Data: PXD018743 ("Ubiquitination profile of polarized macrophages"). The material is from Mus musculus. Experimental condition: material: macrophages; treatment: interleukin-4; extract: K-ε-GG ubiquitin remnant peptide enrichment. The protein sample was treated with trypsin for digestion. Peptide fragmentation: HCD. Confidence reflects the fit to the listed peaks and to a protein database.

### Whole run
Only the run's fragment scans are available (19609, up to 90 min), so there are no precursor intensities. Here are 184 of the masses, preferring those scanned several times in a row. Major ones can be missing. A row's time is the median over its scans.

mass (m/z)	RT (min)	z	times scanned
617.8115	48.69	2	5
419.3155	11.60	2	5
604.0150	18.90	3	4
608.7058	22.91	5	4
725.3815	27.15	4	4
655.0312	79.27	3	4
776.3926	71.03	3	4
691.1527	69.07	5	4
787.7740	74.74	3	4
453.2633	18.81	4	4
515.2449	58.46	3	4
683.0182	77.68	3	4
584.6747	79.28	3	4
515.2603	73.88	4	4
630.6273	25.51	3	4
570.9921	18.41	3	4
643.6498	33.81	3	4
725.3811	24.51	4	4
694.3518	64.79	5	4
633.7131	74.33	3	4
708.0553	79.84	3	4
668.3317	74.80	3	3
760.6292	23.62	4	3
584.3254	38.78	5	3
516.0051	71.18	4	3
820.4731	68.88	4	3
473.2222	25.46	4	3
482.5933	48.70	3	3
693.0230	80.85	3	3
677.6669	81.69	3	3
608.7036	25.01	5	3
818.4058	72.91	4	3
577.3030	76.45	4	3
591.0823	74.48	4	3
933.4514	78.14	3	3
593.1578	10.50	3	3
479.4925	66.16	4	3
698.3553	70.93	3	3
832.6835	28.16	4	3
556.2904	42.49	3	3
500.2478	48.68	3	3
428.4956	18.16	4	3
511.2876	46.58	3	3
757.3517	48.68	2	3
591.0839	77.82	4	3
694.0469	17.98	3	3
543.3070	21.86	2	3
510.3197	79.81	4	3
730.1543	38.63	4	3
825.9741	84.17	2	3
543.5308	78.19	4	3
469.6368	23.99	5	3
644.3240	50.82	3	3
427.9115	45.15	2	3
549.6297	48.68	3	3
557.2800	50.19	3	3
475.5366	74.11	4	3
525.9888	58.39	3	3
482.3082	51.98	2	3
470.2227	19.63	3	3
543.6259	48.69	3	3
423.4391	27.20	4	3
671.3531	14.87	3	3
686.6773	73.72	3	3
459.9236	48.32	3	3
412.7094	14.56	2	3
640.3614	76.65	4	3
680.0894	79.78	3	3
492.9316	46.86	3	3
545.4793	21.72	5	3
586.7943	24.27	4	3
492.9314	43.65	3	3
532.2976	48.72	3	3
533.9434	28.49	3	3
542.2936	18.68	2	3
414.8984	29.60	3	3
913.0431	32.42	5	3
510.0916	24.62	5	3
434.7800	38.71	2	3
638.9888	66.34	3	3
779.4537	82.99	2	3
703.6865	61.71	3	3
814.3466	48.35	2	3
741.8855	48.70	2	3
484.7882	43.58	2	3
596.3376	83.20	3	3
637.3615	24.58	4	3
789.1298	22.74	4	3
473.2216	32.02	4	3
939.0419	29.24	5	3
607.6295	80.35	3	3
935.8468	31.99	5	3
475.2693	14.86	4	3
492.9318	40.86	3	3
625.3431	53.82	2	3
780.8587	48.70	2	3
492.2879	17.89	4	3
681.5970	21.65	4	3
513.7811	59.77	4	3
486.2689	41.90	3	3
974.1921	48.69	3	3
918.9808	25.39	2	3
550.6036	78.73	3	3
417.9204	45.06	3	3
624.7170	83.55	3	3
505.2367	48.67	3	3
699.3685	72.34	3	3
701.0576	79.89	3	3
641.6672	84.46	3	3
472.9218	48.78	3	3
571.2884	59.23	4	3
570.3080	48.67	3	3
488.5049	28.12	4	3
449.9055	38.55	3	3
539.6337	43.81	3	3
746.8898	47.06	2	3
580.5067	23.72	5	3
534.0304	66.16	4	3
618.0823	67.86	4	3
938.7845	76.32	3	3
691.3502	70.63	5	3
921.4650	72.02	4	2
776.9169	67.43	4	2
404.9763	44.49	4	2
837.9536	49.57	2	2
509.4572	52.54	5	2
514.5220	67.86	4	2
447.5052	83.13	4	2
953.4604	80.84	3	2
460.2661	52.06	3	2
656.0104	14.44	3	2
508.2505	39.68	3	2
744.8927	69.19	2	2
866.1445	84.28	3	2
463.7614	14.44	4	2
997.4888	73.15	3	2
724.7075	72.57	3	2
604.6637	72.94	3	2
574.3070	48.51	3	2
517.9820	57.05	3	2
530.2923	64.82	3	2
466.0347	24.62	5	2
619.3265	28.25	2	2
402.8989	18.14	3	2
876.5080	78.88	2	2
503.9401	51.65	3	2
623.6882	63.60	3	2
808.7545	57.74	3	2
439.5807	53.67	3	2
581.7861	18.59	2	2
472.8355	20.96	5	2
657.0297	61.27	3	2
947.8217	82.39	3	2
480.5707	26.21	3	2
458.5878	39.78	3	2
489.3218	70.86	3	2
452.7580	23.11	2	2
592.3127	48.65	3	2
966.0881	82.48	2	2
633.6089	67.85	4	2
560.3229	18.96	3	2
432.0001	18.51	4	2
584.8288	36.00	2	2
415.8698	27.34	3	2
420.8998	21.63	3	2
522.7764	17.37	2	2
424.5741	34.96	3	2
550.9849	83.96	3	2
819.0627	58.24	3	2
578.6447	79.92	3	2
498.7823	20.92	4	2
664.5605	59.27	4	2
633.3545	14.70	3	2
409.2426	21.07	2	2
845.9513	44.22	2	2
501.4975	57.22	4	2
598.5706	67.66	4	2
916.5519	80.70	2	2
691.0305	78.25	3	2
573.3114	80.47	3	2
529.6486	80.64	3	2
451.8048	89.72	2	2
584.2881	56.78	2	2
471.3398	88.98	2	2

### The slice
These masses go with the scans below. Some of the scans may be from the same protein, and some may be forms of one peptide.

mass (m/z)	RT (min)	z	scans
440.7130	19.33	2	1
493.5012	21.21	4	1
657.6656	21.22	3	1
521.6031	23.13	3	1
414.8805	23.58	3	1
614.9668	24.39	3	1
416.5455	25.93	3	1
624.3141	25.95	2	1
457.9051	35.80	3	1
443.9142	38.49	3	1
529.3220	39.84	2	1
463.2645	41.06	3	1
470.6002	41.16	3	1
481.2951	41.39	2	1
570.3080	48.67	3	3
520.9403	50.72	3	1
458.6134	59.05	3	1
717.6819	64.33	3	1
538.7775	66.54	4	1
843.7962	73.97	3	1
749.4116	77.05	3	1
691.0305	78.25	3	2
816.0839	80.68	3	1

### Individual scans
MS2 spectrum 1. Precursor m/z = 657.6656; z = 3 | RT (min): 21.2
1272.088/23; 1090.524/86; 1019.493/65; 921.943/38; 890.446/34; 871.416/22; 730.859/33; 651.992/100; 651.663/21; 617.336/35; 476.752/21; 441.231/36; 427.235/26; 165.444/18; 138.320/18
Assignments: 617.336 [y5] | 890.446 [y7 +C[Carbamidomethyl]L] | 1019.493 [y8 +E] | 1090.524 [y9 +A] | 871.416 [y14²⁺] | 921.943 [y15²⁺ +T] | 441.231 [b7²⁺] | 476.752 [b8²⁺ +A] | 651.663 [p-H2O³⁺] | 651.992 [p-NH3³⁺]
Candidates, best first:
  KTK[GG]SNAHAEC[Carbamidomethyl]LSQVQR (confidence 0.85)

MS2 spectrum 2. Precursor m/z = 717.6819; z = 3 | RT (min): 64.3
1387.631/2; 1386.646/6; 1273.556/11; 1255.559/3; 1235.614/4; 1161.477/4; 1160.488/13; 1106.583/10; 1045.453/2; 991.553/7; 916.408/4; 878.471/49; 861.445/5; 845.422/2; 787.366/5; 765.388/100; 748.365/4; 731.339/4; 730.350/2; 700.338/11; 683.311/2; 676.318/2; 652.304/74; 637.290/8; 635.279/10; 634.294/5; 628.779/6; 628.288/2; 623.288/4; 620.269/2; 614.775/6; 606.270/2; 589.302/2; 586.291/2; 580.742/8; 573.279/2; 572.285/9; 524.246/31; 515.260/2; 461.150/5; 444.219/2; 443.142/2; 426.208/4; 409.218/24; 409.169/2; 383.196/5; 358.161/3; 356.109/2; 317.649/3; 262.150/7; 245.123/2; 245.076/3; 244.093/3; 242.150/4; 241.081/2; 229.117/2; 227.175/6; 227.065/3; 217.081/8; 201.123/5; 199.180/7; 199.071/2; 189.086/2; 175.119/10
Assignments: 175.119 [y1 +R] | 262.150 [y2 +S] | 409.218 [y3 +F] | 524.246 [y4 +D] | 652.304 [y5 +Q] | 765.388 [y6 +L] | 383.196 [y6²⁺] | 878.471 [y7 +L] | 991.553 [y8 +L] | 1106.583 [y9 +D] | 1235.614 [y10 +E] | 444.219 [b4] | 700.338 [b6 +QQ] | 787.366 [b7 +S] | 916.408 [b8 +E] | 1045.453 [b9 +E] | 1160.488 [b10 +D] | 580.742 [b10²⁺] | 1273.556 [b11 +L] | 637.290 [b11²⁺] | 1386.646 [b12 +L] | 245.123 [y2-NH3] | 634.294 [y5-H2O] | 635.279 [y5-NH3] | 317.649 [y5-H2O²⁺] | 748.365 [y6-NH3] | 861.445 [y7-NH3] | 426.208 [b4-H2O] | 683.311 [b6-NH3] | 1255.559 [b11-H2O] | 628.779 [b11-NH3²⁺] | 189.086 [int. SE-CO] | 199.071 [int. SE-H2O] | 199.180 [int. LL-CO] | 201.123 [int. DL-CO] | 217.081 [int. SE] | 227.065 [int. ED-H2O] | 227.175 [int. LL] | 229.117 [int. DL] | 242.150 [int. LQ] | 244.093 [int. QD] | 245.076 [int. ED] | 358.161 [int. EDL] | 461.150 [int. SEED] | 515.260 [int. GSK[GG]Q] | 586.291 [int. SK[GG]QQ]
Candidates, best first:
  GGSK[GG]QQSEEDLLLQDFSR (confidence 0.99)

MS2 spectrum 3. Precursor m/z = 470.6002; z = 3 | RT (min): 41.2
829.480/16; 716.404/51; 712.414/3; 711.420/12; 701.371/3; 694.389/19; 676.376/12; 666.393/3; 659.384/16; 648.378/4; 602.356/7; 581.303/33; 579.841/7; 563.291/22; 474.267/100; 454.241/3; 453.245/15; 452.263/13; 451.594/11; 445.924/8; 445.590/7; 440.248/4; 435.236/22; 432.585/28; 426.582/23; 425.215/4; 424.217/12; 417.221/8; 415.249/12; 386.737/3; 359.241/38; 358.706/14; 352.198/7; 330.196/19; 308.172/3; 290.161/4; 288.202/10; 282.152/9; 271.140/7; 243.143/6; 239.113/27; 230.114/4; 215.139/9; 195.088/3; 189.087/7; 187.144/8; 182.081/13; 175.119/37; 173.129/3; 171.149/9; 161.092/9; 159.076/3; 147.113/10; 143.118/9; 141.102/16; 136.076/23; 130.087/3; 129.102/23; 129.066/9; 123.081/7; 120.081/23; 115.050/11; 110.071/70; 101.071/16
Assignments: 175.119 [y1 +R] | 288.202 [y2 +I] | 359.241 [y3 +A] | 474.267 [y4 +D] | 716.404 [y5 +K[GG]] | 358.706 [y5²⁺] | 829.480 [y6 +I] | 415.249 [y6²⁺] | 239.113 [b2 +HT] | 352.198 [b3 +L] | 453.245 [b4 +T] | 581.303 [b5 +Q] | 694.389 [b6 +I] | 435.236 [b4-H2O] | 563.291 [b5-H2O] | 282.152 [b5-H2O²⁺] | 676.376 [b6-H2O] | 666.393 [a6] | 187.144 [int. TL-CO] | 215.139 [int. TL] | 230.114 [int. TQ] | 101.071 [immonium Q] | 110.071 [immonium H]
Candidates, best first:
  HTLTQIK[GG]DAIR (confidence 0.99)

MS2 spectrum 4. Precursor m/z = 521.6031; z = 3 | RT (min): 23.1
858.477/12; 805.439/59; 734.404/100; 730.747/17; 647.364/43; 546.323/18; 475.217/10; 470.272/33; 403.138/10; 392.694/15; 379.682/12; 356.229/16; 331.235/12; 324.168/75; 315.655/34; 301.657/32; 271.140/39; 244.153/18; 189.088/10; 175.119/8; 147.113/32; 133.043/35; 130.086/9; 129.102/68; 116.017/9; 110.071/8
Assignments: 147.113 [y1 +K] | 331.235 [y3 +AL] | 546.323 [y5 +SQ] | 647.364 [y6 +T] | 734.404 [y7 +S] | 805.439 [y8 +A] | 356.229 [b2 +IK[GG]] | 470.272 [b3 +N] | 315.655 [b4²⁺ +C[Carbamidomethyl]] | 379.682 [b5²⁺ +Q] | 129.102 [y1-H2O] | 130.086 [y1-NH3] | 189.088 [int. ST] | 403.138 [int. NC[Carbamidomethyl]Q] | 133.043 [immonium C(cam)]
Candidates, best first:
  IK[GG]NC[Carbamidomethyl]QASTSQALK (confidence 0.99)

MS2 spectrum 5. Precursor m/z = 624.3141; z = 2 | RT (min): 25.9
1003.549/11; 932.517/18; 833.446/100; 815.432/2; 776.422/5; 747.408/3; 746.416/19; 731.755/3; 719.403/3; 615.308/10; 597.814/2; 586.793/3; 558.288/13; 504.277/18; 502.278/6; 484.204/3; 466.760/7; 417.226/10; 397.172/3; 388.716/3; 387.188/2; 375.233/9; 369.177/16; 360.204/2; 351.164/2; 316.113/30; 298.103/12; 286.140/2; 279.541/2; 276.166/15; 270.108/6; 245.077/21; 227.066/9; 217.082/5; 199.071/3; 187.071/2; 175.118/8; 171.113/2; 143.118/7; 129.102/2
Assignments: 175.118 [y1 +R] | 276.166 [y2 +T] | 375.233 [y3 +V] | 504.277 [y4 +E] | 746.416 [y5 +K[GG]] | 833.446 [y6 +S] | 417.226 [y6²⁺] | 932.517 [y7 +V] | 466.760 [y7²⁺] | 1003.549 [y8 +A] | 502.278 [y8²⁺] | 245.077 [b2 +ED] | 316.113 [b3 +A] | 815.432 [y6-H2O] | 227.066 [b2-H2O] | 298.103 [b3-H2O] | 397.172 [b4-H2O] | 484.204 [b5-H2O] | 217.082 [a2] | 615.308 [p-H2O²⁺] | 143.118 [int. AV-CO] | 171.113 [int. AV] | 187.071 [int. DA] | 286.140 [int. DAV] | 558.288 [int. VSK[GG]E]
Candidates, best first:
  EDAVSK[GG]EVTR (confidence 0.99)

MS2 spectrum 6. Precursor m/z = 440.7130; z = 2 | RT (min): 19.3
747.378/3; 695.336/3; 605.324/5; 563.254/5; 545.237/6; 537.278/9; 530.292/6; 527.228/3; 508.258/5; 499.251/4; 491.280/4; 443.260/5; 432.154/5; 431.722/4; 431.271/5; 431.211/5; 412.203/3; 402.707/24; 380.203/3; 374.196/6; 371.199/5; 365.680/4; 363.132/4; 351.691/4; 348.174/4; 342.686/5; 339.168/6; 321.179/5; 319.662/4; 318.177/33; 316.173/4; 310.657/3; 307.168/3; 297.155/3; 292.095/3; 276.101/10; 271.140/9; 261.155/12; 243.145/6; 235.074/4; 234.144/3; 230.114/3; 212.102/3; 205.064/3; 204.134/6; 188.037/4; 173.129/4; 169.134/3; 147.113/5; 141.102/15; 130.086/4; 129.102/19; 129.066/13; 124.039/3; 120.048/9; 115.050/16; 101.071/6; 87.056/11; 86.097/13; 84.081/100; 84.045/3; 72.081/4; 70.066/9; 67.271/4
Assignments: 318.177 [y2 +K[GG]G] | 605.324 [y5 +SSL] | 129.066 [b2 +AG] | 276.101 [b3 +M[Oxidation]] | 363.132 [b4 +S] | 563.254 [b6 +SL] | 212.102 [b3-CH4SO] | 432.154 [b5-H2O] | 499.251 [b6-CH4SO] | 545.237 [b6-H2O] | 101.071 [a2] | 86.097 [immonium L/I]
Candidates, best first:
  AGM[Oxidation]SSLK[GG]G (confidence 0.99)

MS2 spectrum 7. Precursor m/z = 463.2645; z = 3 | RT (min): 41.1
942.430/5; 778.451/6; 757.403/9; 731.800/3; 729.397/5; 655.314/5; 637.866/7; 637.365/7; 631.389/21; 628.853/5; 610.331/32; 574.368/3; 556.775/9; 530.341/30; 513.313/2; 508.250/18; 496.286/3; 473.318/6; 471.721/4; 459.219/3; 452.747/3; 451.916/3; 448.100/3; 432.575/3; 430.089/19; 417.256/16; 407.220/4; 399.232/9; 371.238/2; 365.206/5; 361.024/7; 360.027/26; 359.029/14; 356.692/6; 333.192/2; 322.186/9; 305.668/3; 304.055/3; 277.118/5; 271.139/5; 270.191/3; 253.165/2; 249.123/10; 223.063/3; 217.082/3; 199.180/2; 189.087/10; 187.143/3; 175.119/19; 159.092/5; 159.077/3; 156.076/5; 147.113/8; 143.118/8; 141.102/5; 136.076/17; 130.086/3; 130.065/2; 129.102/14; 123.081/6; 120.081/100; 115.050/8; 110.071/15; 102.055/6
Assignments: 175.119 [y1 +R] | 417.256 [y2 +K[GG]] | 530.341 [y3 +L] | 631.389 [y4 +T] | 778.451 [y5 +F] | 270.191 [b2 +LR] | 399.232 [b3 +E] | 496.286 [b4 +P] | 610.331 [b5 +N] | 305.668 [b5²⁺] | 757.403 [b6 +F] | 513.313 [y3-NH3] | 628.853 [y9-H2O²⁺] | 253.165 [b2-NH3] | 371.238 [a3] | 249.123 [int. FT] | 102.055 [immonium E] | 120.081 [immonium F]
Candidates, best first:
  LREPNFTLK[GG]R (confidence 0.99)

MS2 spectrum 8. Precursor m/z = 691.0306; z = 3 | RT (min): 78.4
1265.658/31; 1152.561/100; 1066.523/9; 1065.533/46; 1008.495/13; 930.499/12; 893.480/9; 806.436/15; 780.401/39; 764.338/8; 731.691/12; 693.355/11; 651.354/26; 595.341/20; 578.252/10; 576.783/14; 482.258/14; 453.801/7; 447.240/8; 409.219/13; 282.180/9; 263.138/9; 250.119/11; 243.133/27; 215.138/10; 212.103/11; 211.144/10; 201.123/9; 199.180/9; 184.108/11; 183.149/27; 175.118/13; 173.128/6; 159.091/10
Assignments: 175.118 [y1 +R] | 409.219 [y3 +FS] | 651.354 [y4 +K[GG]] | 780.401 [y5 +E] | 893.480 [y6 +L] | 447.240 [y6²⁺] | 1008.495 [y7 +D] | 1065.533 [y8 +G] | 1152.561 [y9 +S] | 576.783 [y9²⁺] | 1265.658 [y10 +L] | 930.499 [y16²⁺] | 212.103 [b2 +NP] | 693.355 [b7] | 806.436 [b8 +L] | 184.108 [a2] | 173.128 [int. LS-CO] | 183.149 [int. PL-CO] | 201.123 [int. LS] | 211.144 [int. PL] | 215.138 [int. LE-CO] | 243.133 [int. LE] | 282.180 [int. PLA] | 482.258 [int. PLAEA] | 595.341 [int. PLAEAL]
Candidates, best first:
  NPPLAEALLSGDLEK[GG]FSR (confidence 0.99)

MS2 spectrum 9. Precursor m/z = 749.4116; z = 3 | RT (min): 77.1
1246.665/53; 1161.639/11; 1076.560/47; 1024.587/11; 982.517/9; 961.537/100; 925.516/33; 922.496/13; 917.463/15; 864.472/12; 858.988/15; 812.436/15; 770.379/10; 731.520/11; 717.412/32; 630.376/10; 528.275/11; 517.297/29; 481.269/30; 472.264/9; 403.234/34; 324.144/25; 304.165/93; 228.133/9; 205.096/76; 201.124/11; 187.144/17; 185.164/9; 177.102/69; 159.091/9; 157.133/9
Assignments: 517.297 [y5] | 630.376 [y6 +L] | 717.412 [y7 +S] | 864.472 [y8 +F] | 961.537 [y9 +P] | 481.269 [y9²⁺] | 1076.560 [y10 +D] | 1246.665 [y12 +GI] | 922.496 [y16²⁺] | 205.096 [b2 +GF] | 304.165 [b3 +V] | 403.234 [b4 +V] | 201.124 [y2-NH3] | 472.264 [y9-H2O²⁺] | 177.102 [a2] | 228.133 [int. IN] | 528.275 [int. K[GG]GID]
Candidates, best first:
  GFVVINQK[GG]GIDPFSLDALAK (confidence 0.99)

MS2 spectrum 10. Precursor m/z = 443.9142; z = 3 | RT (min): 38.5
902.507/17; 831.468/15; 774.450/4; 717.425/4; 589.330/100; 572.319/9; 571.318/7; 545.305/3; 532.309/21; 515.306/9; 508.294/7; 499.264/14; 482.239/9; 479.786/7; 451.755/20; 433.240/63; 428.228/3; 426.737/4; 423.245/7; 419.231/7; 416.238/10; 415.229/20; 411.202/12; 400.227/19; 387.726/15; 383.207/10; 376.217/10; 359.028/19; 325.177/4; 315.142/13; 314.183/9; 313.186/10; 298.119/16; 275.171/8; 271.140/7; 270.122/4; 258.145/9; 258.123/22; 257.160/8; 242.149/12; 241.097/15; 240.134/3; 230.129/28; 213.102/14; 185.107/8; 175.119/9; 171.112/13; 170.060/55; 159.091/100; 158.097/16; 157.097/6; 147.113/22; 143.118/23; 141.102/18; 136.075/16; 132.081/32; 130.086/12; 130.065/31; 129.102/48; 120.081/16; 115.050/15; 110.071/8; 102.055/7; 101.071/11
Assignments: 147.113 [y1 +K] | 275.171 [y2 +Q] | 376.217 [y3 +T] | 433.240 [y4 +G] | 532.309 [y5 +V] | 589.330 [y6 +G] | 831.468 [y7 +K[GG]] | 416.238 [y7²⁺] | 902.507 [y8 +A] | 451.755 [y8²⁺] | 508.294 [y9²⁺ +I] | 572.319 [y11²⁺ +AG] | 258.123 [b2 +WA] | 315.142 [b3 +G] | 428.228 [b4 +I] | 499.264 [b5 +A] | 129.102 [y1-H2O] | 130.086 [y1-NH3] | 257.160 [y2-H2O] | 258.145 [y2-NH3] | 415.229 [y4-H2O] | 571.318 [y6-H2O] | 230.129 [a2] | 143.118 [int. GI-CO] | 157.097 [int. GV] | 171.112 [int. GI] | 242.149 [int. AGI] | 313.186 [int. AGIA] | 314.183 [int. AK[GG]] | 101.071 [immonium Q] | 159.091 [immonium W]
Candidates, best first:
  WAGIAK[GG]GVGTQK (confidence 0.99)

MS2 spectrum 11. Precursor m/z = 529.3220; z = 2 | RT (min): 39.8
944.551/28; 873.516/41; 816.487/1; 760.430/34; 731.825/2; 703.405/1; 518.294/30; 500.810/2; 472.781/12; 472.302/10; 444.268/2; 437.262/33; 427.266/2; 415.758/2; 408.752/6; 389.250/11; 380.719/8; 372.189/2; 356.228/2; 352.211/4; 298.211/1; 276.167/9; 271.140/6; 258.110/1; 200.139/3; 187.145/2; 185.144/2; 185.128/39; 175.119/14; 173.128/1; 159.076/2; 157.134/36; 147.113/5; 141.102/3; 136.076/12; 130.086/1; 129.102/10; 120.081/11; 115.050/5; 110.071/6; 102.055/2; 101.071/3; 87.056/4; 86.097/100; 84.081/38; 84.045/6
Assignments: 175.119 [y1 +R] | 276.167 [y2 +T] | 389.250 [y3 +I] | 518.294 [y4 +E] | 760.430 [y5 +K[GG]] | 380.719 [y5²⁺] | 873.516 [y6 +L] | 437.262 [y6²⁺] | 944.551 [y7 +A] | 472.781 [y7²⁺] | 185.128 [b2 +IA] | 298.211 [b3 +L] | 157.134 [a2] | 356.228 [int. LK[GG]] | 372.189 [int. K[GG]E] | 427.266 [int. ALK[GG]] | 84.045 [immonium E-H2O] | 86.097 [immonium L/I] | 102.055 [immonium E]
Candidates, best first:
  IALK[GG]EITR (confidence 0.99)

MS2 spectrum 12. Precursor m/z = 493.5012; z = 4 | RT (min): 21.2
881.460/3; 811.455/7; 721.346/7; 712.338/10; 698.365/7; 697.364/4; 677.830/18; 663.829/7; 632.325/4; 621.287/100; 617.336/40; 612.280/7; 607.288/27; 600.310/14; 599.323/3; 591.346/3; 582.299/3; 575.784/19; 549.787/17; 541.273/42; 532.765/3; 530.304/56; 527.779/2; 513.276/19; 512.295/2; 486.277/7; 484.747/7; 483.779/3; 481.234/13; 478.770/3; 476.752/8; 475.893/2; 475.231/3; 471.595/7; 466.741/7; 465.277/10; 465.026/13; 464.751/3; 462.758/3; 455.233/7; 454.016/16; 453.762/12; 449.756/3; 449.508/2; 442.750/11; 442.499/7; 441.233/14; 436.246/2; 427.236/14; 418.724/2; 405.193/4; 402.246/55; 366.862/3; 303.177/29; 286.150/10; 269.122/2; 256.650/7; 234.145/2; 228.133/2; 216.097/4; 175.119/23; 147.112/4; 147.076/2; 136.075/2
Same neutral mass as scan 1, at another charge and at about the same time. A modification may sit on another residue here, which would move the fragments between the two sites. The peaks in common include that scan's b7²⁺, b8²⁺ and y5.
Assignments: 175.119 [y1 +R] | 303.177 [y2 +Q] | 402.246 [y3 +V] | 530.304 [y4 +Q] | 617.336 [y5 +S] | 881.460 [b7] | 441.233 [b7²⁺] | 476.752 [b8²⁺ +A] | 541.273 [b9²⁺ +E] | 621.287 [b10²⁺ +C[Carbamidomethyl]] | 677.830 [b11²⁺ +L] | 721.346 [b12²⁺ +S] | 481.234 [b12³⁺] | 286.150 [y2-NH3] | 512.295 [y4-H2O] | 513.276 [y4-NH3] | 599.323 [y5-H2O] | 600.310 [y5-NH3] | 228.133 [b3-NH3²⁺] | 532.765 [b9-NH3²⁺] | 612.280 [b10-H2O²⁺] | 712.338 [b12-H2O²⁺] | 216.097 [int. SQ]
Candidates, best first:
  K[GG]TKSNAHAEC[Carbamidomethyl]LSQVQR (confidence 0.65)
  KTK[GG]SNAHAEC[Carbamidomethyl]LSQVQR (confidence 0.30)
Positional isomers that this scan does not fully resolve.

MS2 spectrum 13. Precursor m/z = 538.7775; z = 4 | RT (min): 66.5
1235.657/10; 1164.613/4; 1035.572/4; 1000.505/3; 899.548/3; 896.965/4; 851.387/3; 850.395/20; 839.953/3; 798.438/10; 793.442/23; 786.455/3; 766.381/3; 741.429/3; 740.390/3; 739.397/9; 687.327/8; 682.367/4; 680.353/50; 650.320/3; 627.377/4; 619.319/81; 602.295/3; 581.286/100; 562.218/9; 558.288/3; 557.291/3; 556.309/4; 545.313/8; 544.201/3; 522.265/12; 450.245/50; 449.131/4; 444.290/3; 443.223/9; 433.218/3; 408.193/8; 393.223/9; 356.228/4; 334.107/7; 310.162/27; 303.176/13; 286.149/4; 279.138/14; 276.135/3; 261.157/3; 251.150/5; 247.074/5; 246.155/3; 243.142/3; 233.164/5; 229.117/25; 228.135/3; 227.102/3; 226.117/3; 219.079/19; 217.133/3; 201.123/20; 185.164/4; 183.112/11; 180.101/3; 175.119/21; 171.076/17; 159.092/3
Assignments: 175.119 [y1 +R] | 303.176 [y2 +Q] | 450.245 [y3 +F] | 581.286 [y4 +M] | 680.353 [y5 +V] | 793.442 [y6 +L] | 1035.572 [y7 +K[GG]] | 1164.613 [y8 +E] | 1235.657 [y9 +A] | 682.367 [y10²⁺ +K] | 839.953 [y13²⁺ +SDL] | 228.135 [b2 +NL] | 286.149 [y2-NH3] | 433.218 [y3-NH3] | 896.965 [y14-NH3²⁺] | 544.201 [b5-NH3] | 201.123 [int. LD-CO] | 219.079 [int. MS] | 229.117 [int. LD] | 247.074 [int. DM] | 276.135 [int. FQ] | 334.107 [int. DMS] | 356.228 [int. K[GG]L] | 443.223 [int. AEK[GG]] | 449.131 [int. DMSD] | 556.309 [int. AEK[GG]L]
Candidates, best first:
  NLDMSDLKAEK[GG]LVMFQR (confidence 0.99)

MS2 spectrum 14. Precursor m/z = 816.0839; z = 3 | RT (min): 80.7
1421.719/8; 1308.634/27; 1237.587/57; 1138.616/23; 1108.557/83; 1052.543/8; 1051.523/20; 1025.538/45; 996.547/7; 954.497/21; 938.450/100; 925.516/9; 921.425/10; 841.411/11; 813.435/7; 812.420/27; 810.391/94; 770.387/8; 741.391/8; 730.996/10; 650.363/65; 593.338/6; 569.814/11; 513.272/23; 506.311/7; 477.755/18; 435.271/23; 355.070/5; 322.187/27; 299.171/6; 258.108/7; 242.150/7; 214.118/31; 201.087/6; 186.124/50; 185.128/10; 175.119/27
Assignments: 175.119 [y1 +R] | 322.187 [y2 +F] | 435.271 [y3 +L] | 506.311 [y4 +A] | 593.338 [y5 +S] | 650.363 [y6 +G] | 810.391 [y7 +C[Carbamidomethyl]] | 938.450 [y8 +Q] | 1051.523 [y9 +L] | 1108.557 [y10 +G] | 1237.587 [y11 +E] | 1308.634 [y12 +A] | 1421.719 [y13 +L] | 214.118 [b2 +NV] | 841.411 [b8] | 954.497 [b9 +L] | 477.755 [b9²⁺] | 1025.538 [b10 +A] | 513.272 [b10²⁺] | 1138.616 [b11 +L] | 569.814 [b11²⁺] | 921.425 [y8-NH3] | 186.124 [a2] | 185.128 [int. AL] | 201.087 [int. EA] | 242.150 [int. LQ] | 258.108 [int. AEG] | 299.171 [int. GLQ]
Candidates, best first:
  NVGGK[GG]EAALALAEGLQC[Carbamidomethyl]GSALFR (confidence 0.90)

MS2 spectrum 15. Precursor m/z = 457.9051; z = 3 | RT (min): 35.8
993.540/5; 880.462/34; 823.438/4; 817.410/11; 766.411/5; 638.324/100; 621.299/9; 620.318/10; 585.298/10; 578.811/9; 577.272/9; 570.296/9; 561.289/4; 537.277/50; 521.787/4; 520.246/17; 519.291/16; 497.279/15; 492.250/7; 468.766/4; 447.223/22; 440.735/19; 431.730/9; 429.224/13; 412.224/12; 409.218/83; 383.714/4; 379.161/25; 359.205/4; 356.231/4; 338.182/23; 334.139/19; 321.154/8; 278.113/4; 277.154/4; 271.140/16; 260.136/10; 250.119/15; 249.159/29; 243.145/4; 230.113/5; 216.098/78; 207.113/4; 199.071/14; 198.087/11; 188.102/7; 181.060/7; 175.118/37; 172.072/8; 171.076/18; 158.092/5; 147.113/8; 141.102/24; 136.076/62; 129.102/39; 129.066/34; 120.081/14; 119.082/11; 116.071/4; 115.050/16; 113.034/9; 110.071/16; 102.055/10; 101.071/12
Assignments: 175.118 [y1 +R] | 338.182 [y2 +Y] | 409.218 [y3 +A] | 537.277 [y4 +Q] | 638.324 [y5 +T] | 880.462 [y6 +K[GG]] | 440.735 [y6²⁺] | 993.540 [y7 +L] | 497.279 [y7²⁺] | 578.811 [y8²⁺ +Y] | 216.098 [b2 +TN] | 379.161 [b3 +Y] | 158.092 [y1-NH3] | 321.154 [y2-NH3] | 520.246 [y4-NH3] | 620.318 [y5-H2O] | 621.299 [y5-NH3] | 431.730 [y6-H2O²⁺] | 570.296 [y8-NH3²⁺] | 198.087 [b2-H2O] | 199.071 [b2-NH3] | 188.102 [a2] | 230.113 [int. TQ] | 249.159 [int. YL-CO] | 250.119 [int. NY-CO] | 277.154 [int. YL] | 278.113 [int. NY] | 356.231 [int. LK[GG]] | 519.291 [int. YLK[GG]] | 101.071 [immonium Q] | 136.076 [immonium Y]
Candidates, best first:
  TNYLK[GG]TQAYR (confidence 0.99)

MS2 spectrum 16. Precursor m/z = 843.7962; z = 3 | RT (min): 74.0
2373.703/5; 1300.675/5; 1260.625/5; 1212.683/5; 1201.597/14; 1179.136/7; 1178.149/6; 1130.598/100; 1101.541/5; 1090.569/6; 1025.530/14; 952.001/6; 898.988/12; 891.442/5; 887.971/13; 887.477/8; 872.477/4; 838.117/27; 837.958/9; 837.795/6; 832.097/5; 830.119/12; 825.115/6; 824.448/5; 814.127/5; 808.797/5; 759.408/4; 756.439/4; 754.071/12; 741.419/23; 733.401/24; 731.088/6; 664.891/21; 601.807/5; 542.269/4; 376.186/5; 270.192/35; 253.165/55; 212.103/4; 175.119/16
Assignments: 175.119 [y1 +R] | 733.401 [y6] | 664.891 [y11²⁺] | 887.477 [y15²⁺] | 952.001 [y16²⁺ +E] | 1025.530 [y17²⁺ +F] | 1130.598 [y19²⁺ +PL] | 754.071 [y19³⁺] | 270.192 [b2 +LR] | 756.439 [b6] | 1201.597 [b10] | 1300.675 [b11 +V] | 898.988 [b15²⁺] | 1178.149 [b20²⁺] | 872.477 [y7-NH3] | 1212.683 [y10-NH3] | 253.165 [b2-NH3] | 837.795 [p-H2O³⁺] | 838.117 [p-NH3³⁺] | 376.186 [int. FEV] | 887.971 [y15²⁺+i]
Candidates, best first:
  LRPLFEVC[Carbamidomethyl]GEVVQIRPIFSNR (confidence 0.90)

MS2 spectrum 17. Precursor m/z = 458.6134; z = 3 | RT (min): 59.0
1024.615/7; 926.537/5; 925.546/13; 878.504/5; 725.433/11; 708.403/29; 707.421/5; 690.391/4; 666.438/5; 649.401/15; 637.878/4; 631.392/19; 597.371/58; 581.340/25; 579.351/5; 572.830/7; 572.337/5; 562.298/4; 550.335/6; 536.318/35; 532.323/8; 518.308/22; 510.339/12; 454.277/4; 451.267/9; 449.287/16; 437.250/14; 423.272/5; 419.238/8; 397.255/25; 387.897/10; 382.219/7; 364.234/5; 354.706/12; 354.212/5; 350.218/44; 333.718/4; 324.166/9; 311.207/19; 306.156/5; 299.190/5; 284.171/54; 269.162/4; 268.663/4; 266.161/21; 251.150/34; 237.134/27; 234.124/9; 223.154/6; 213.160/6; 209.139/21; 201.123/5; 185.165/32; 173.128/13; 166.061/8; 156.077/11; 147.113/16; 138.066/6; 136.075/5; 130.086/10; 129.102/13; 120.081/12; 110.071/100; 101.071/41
Assignments: 147.113 [y1 +K] | 284.171 [y2 +H] | 397.255 [y3 +L] | 510.339 [y4 +L] | 597.371 [y5 +S] | 299.190 [y5²⁺] | 725.433 [y6 +Q] | 925.546 [y8 +SL] | 1024.615 [y9 +V] | 581.340 [y10²⁺ +H] | 387.897 [y10³⁺] | 637.878 [y11²⁺ +L] | 213.160 [b2 +VL] | 350.218 [b3 +H] | 449.287 [b4 +V] | 536.318 [b5 +S] | 268.663 [b5²⁺] | 649.401 [b6 +L] | 129.102 [y1-H2O] | 130.086 [y1-NH3] | 266.161 [y2-H2O] | 707.421 [y6-H2O] | 708.403 [y6-NH3] | 354.212 [y6-H2O²⁺] | 354.706 [y6-NH3²⁺] | 572.337 [y10-H2O²⁺] | 572.830 [y10-NH3²⁺] | 518.308 [b5-H2O] | 631.392 [b6-H2O] | 185.165 [a2] | 173.128 [int. SL-CO] | 201.123 [int. SL] | 209.139 [int. HV-CO] | 223.154 [int. LH-CO] | 237.134 [int. HV] | 251.150 [int. LH] | 306.156 [int. HVS-H2O] | 324.166 [int. HVS] | 364.234 [int. LLH] | 437.250 [int. LHVS] | 451.267 [int. SLLH] | 101.071 [immonium Q] | 110.071 [immonium H]
Candidates, best first:
  VLHVSLQSLLHK (confidence 0.99)

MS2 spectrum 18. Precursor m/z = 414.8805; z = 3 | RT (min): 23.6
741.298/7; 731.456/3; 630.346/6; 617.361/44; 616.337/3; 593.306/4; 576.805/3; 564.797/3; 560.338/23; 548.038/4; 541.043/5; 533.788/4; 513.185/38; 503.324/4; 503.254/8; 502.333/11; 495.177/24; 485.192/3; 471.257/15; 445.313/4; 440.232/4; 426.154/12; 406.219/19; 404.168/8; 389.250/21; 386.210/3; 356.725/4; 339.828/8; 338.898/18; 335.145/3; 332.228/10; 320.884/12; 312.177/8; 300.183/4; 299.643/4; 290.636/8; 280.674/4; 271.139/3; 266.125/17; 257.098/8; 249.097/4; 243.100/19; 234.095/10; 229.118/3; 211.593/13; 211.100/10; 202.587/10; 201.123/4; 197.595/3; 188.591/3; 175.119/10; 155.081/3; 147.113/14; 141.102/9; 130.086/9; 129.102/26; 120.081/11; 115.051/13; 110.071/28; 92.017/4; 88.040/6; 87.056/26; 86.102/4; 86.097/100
Assignments: 147.113 [y1 +K] | 389.250 [y2 +K[GG]] | 502.333 [y3 +L] | 617.361 [y4 +D] | 266.125 [b2 +HQ] | 426.154 [b3 +C[Carbamidomethyl]] | 513.185 [b4 +S] | 257.098 [b4²⁺] | 741.298 [b6 +ID] | 129.102 [y1-H2O] | 130.086 [y1-NH3] | 300.183 [y4-H2O²⁺] | 356.725 [y5-H2O²⁺] | 249.097 [b2-NH3] | 495.177 [b4-H2O] | 485.192 [a4] | 201.123 [int. SI] | 229.118 [int. ID] | 471.257 [int. DLK[GG]] | 86.097 [immonium L/I] | 88.040 [immonium D] | 110.071 [immonium H]
Candidates, best first:
  HQC[Carbamidomethyl]SIDLK[GG]K (confidence 0.99)

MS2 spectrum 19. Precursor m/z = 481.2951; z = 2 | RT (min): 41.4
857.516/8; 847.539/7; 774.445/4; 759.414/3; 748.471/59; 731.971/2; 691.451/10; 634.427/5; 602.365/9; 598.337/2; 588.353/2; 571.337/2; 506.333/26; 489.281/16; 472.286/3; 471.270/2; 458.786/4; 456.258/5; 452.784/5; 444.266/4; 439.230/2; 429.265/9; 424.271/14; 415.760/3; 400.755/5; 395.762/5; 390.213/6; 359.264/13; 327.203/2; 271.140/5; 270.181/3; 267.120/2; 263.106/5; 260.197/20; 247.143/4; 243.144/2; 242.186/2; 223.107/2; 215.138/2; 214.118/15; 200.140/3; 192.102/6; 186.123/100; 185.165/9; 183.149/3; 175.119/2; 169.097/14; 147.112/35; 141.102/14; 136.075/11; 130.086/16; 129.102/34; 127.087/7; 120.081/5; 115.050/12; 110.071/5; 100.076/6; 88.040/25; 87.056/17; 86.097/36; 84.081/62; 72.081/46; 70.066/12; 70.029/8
Assignments: 147.112 [y1 +K] | 260.197 [y2 +L] | 359.264 [y3 +V] | 506.333 [y4 +F] | 748.471 [y5 +K[GG]] | 847.539 [y6 +V] | 424.271 [y6²⁺] | 214.118 [b2 +NV] | 456.258 [b3 +K[GG]] | 129.102 [y1-H2O] | 130.086 [y1-NH3] | 242.186 [y2-H2O] | 415.760 [y6-NH3²⁺] | 439.230 [b3-NH3] | 87.056 [a1] | 186.123 [a2] | 472.286 [p-H2O²⁺] | 247.143 [int. FV] | 390.213 [int. K[GG]F] | 489.281 [int. VK[GG]F] | 588.353 [int. VK[GG]FV] | 602.365 [int. K[GG]FVL] | 72.081 [immonium V] | 84.081 [immonium K-NH3] | 86.097 [immonium L/I] | 120.081 [immonium F]
Candidates, best first:
  NVK[GG]FVLK (confidence 0.99)

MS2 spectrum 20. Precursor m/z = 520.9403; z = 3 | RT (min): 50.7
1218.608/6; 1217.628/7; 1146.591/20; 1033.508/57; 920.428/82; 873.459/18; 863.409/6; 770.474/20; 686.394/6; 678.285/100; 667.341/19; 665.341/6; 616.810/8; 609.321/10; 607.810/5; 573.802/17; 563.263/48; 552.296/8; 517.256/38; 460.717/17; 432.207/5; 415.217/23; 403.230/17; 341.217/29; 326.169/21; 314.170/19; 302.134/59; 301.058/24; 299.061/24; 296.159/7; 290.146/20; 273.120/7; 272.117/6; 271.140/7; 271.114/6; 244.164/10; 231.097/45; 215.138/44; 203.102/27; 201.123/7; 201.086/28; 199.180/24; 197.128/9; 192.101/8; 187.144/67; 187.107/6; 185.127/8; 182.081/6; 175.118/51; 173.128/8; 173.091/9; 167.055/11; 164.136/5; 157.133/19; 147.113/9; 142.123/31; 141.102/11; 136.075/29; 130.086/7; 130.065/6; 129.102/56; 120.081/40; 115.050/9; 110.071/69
Assignments: 175.118 [y1 +R] | 290.146 [y2 +D] | 403.230 [y3 +I] | 563.263 [y4 +C[Carbamidomethyl]] | 678.285 [y5 +D] | 920.428 [y6 +K[GG]] | 460.717 [y6²⁺] | 1033.508 [y7 +L] | 517.256 [y7²⁺] | 1146.591 [y8 +L] | 573.802 [y8²⁺] | 1217.628 [y9 +A] | 609.321 [y9²⁺] | 215.138 [b2 +IT] | 415.217 [b4 +EA] | 273.120 [y2-NH3] | 197.128 [b2-H2O] | 326.169 [b3-H2O] | 187.144 [a2] | 157.133 [int. AL-CO] | 173.091 [int. EA-CO] | 185.127 [int. AL] | 201.086 [int. EA] | 203.102 [int. TE-CO] | 231.097 [int. TE] | 296.159 [int. EAL-H2O] | 302.134 [int. TEA] | 314.170 [int. EAL]
Candidates, best first:
  ITEALLK[GG]DC[Carbamidomethyl]IDR (confidence 0.99)

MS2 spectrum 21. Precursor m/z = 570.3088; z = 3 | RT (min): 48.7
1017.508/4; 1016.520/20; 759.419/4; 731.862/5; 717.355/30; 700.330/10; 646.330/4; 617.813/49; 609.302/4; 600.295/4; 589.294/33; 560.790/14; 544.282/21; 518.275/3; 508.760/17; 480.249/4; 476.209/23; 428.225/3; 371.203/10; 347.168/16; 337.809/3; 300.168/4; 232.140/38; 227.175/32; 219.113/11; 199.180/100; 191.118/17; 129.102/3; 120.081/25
Assignments: nothing assigned
Candidates, best first: unidentified

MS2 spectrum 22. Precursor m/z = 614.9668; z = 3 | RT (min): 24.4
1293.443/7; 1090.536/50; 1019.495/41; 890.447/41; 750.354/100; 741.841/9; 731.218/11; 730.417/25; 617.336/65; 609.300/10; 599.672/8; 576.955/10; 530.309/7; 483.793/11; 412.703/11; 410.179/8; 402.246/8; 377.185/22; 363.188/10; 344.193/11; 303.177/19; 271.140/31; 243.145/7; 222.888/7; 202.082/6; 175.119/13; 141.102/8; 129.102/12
Compared with scan 1, the neutral mass is about 128.10 Da lighter. Shared peaks include scan 1's y5, y7, y8 and y9. Moved by the same mass, divided by the ion's charge: that scan's b7²⁺ to 377.185 (b6²⁺ here), b8²⁺ to 412.703 (b7²⁺ here).
Assignments: 175.119 [y1 +R] | 303.177 [y2 +Q] | 402.246 [y3 +V] | 530.309 [y4 +Q] | 617.336 [y5 +S] | 730.417 [y6 +L] | 890.447 [y7 +C[Carbamidomethyl]] | 1019.495 [y8 +E] | 1090.536 [y9 +A] | 750.354 [y13²⁺] | 344.193 [b2 +TK[GG]] | 377.185 [b6²⁺] | 412.703 [b7²⁺ +A] | 741.841 [y13-NH3²⁺] | 202.082 [int. SN] | 410.179 [int. SNAH]
Candidates, best first:
  TK[GG]SNAHAEC[Carbamidomethyl]LSQVQR (confidence 0.99)

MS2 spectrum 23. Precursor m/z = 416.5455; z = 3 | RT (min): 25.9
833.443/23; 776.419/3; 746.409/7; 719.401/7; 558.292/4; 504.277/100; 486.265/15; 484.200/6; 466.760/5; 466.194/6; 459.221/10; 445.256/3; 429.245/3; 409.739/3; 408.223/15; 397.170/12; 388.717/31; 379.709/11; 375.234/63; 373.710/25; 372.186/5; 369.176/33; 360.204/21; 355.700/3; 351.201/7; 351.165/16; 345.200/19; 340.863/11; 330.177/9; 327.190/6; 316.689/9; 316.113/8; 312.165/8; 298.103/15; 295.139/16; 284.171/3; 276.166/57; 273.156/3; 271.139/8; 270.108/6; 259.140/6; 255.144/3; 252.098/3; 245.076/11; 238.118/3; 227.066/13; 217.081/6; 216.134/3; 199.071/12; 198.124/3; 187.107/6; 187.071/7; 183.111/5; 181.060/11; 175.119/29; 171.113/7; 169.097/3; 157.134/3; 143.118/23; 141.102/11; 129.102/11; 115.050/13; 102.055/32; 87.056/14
Same neutral mass as scan 5, in a different charge state and at about the same time. Shared peaks include that scan's b3, y1, y2, y3, y4, y5, y6 and y7²⁺.
Assignments: 175.119 [y1 +R] | 276.166 [y2 +T] | 375.234 [y3 +V] | 504.277 [y4 +E] | 746.409 [y5 +K[GG]] | 373.710 [y5²⁺] | 833.443 [y6 +S] | 466.760 [y7²⁺ +V] | 245.076 [b2 +ED] | 316.113 [b3 +A] | 259.140 [y2-NH3] | 486.265 [y4-H2O] | 408.223 [y6-H2O²⁺] | 227.066 [b2-H2O] | 298.103 [b3-H2O] | 397.170 [b4-H2O] | 484.200 [b5-H2O] | 102.055 [a1] | 217.081 [a2] | 143.118 [int. AV-CO] | 169.097 [int. VS-H2O] | 171.113 [int. AV] | 187.071 [int. DA] | 187.107 [int. VS] | 312.165 [int. SK[GG]-H2O] | 330.177 [int. SK[GG]] | 372.186 [int. K[GG]E] | 429.245 [int. VSK[GG]] | 459.221 [int. SK[GG]E]
Candidates, best first:
  EDAVSK[GG]EVTR (confidence 0.99)

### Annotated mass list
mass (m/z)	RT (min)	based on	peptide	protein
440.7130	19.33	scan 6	AGM[Oxidation]SSLK[GG]G	Cct6a
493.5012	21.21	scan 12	K[GG]TKSNAHAEC[Carbamidomethyl]LSQVQR (site uncertain)	Orc4
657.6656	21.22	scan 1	KTK[GG]SNAHAEC[Carbamidomethyl]LSQVQR	Orc4
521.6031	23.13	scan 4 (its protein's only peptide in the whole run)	IK[GG]NC[Carbamidomethyl]QASTSQALK	Rad54l2 (rests on one peptide)
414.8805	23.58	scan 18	HQC[Carbamidomethyl]SIDLK[GG]K	Ddi2 (or a close relative)
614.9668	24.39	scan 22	TK[GG]SNAHAEC[Carbamidomethyl]LSQVQR	Orc4
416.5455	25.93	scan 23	EDAVSK[GG]EVTR	Ssr3
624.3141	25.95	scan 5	EDAVSK[GG]EVTR	Ssr3
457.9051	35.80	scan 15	TNYLK[GG]TQAYR	Mtarc2
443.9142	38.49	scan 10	WAGIAK[GG]GVGTQK	Ddi2
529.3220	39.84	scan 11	IALK[GG]EITR	Orc4
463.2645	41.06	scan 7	LREPNFTLK[GG]R	Tmem131
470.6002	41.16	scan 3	HTLTQIK[GG]DAIR	Cct6a
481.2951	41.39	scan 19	NVK[GG]FVLK	Ssr3
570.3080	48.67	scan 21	unlabelled	-
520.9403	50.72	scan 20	ITEALLK[GG]DC[Carbamidomethyl]IDR	Tmem131
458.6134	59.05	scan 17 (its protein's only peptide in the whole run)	VLHVSLQSLLHK	Exosc7 (rests on one peptide)
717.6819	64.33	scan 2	GGSK[GG]QQSEEDLLLQDFSR	Ssr3
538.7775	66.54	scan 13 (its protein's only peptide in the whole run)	NLDMSDLKAEK[GG]LVMFQR	Scd4 (rests on one peptide)
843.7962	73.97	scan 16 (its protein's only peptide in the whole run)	LRPLFEVC[Carbamidomethyl]GEVVQIRPIFSNR	Sart3 (rests on one peptide)
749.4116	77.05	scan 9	GFVVINQK[GG]GIDPFSLDALAK	Cct6a
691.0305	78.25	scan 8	NPPLAEALLSGDLEK[GG]FSR	Ddi2
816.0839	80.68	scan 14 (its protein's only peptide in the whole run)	NVGGK[GG]EAALALAEGLQC[Carbamidomethyl]GSALFR	Dohh (rests on one peptide)

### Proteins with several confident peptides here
- Scans 1, 11, 12 and 22: 3 peptides of Origin recognition complex subunit 4 (Orc4, O88708). These scans cover residues 5-20 and 106-113 of its 433 residues.
- Scans 2, 5, 19 and 23: 3 peptides of Translocon-associated protein subunit gamma (Ssr3, Q9DCF9). These scans cover residues 5-22, 79-85 and 93-102 of its 185 residues.
- Scans 3, 6 and 9: 3 peptides of T-complex protein 1 subunit zeta (Cct6a, P80317). These scans cover residues 288-307, 382-392 and 524-531 of its 531 residues.
- Scans 7 and 20: 2 peptides of Transmembrane protein 131 (Tmem131, O70472). These scans cover residues 992-1003 and 1006-1015 of its 1877 residues.
- Scans 8, 10 and 18: 3 peptides of Protein DDI1 homolog 2 (Ddi2, A2ADY9). These scans cover residues 156-173, 278-289 and 330-338 of its 399 residues. 1 of the peptides could also come from a close relative.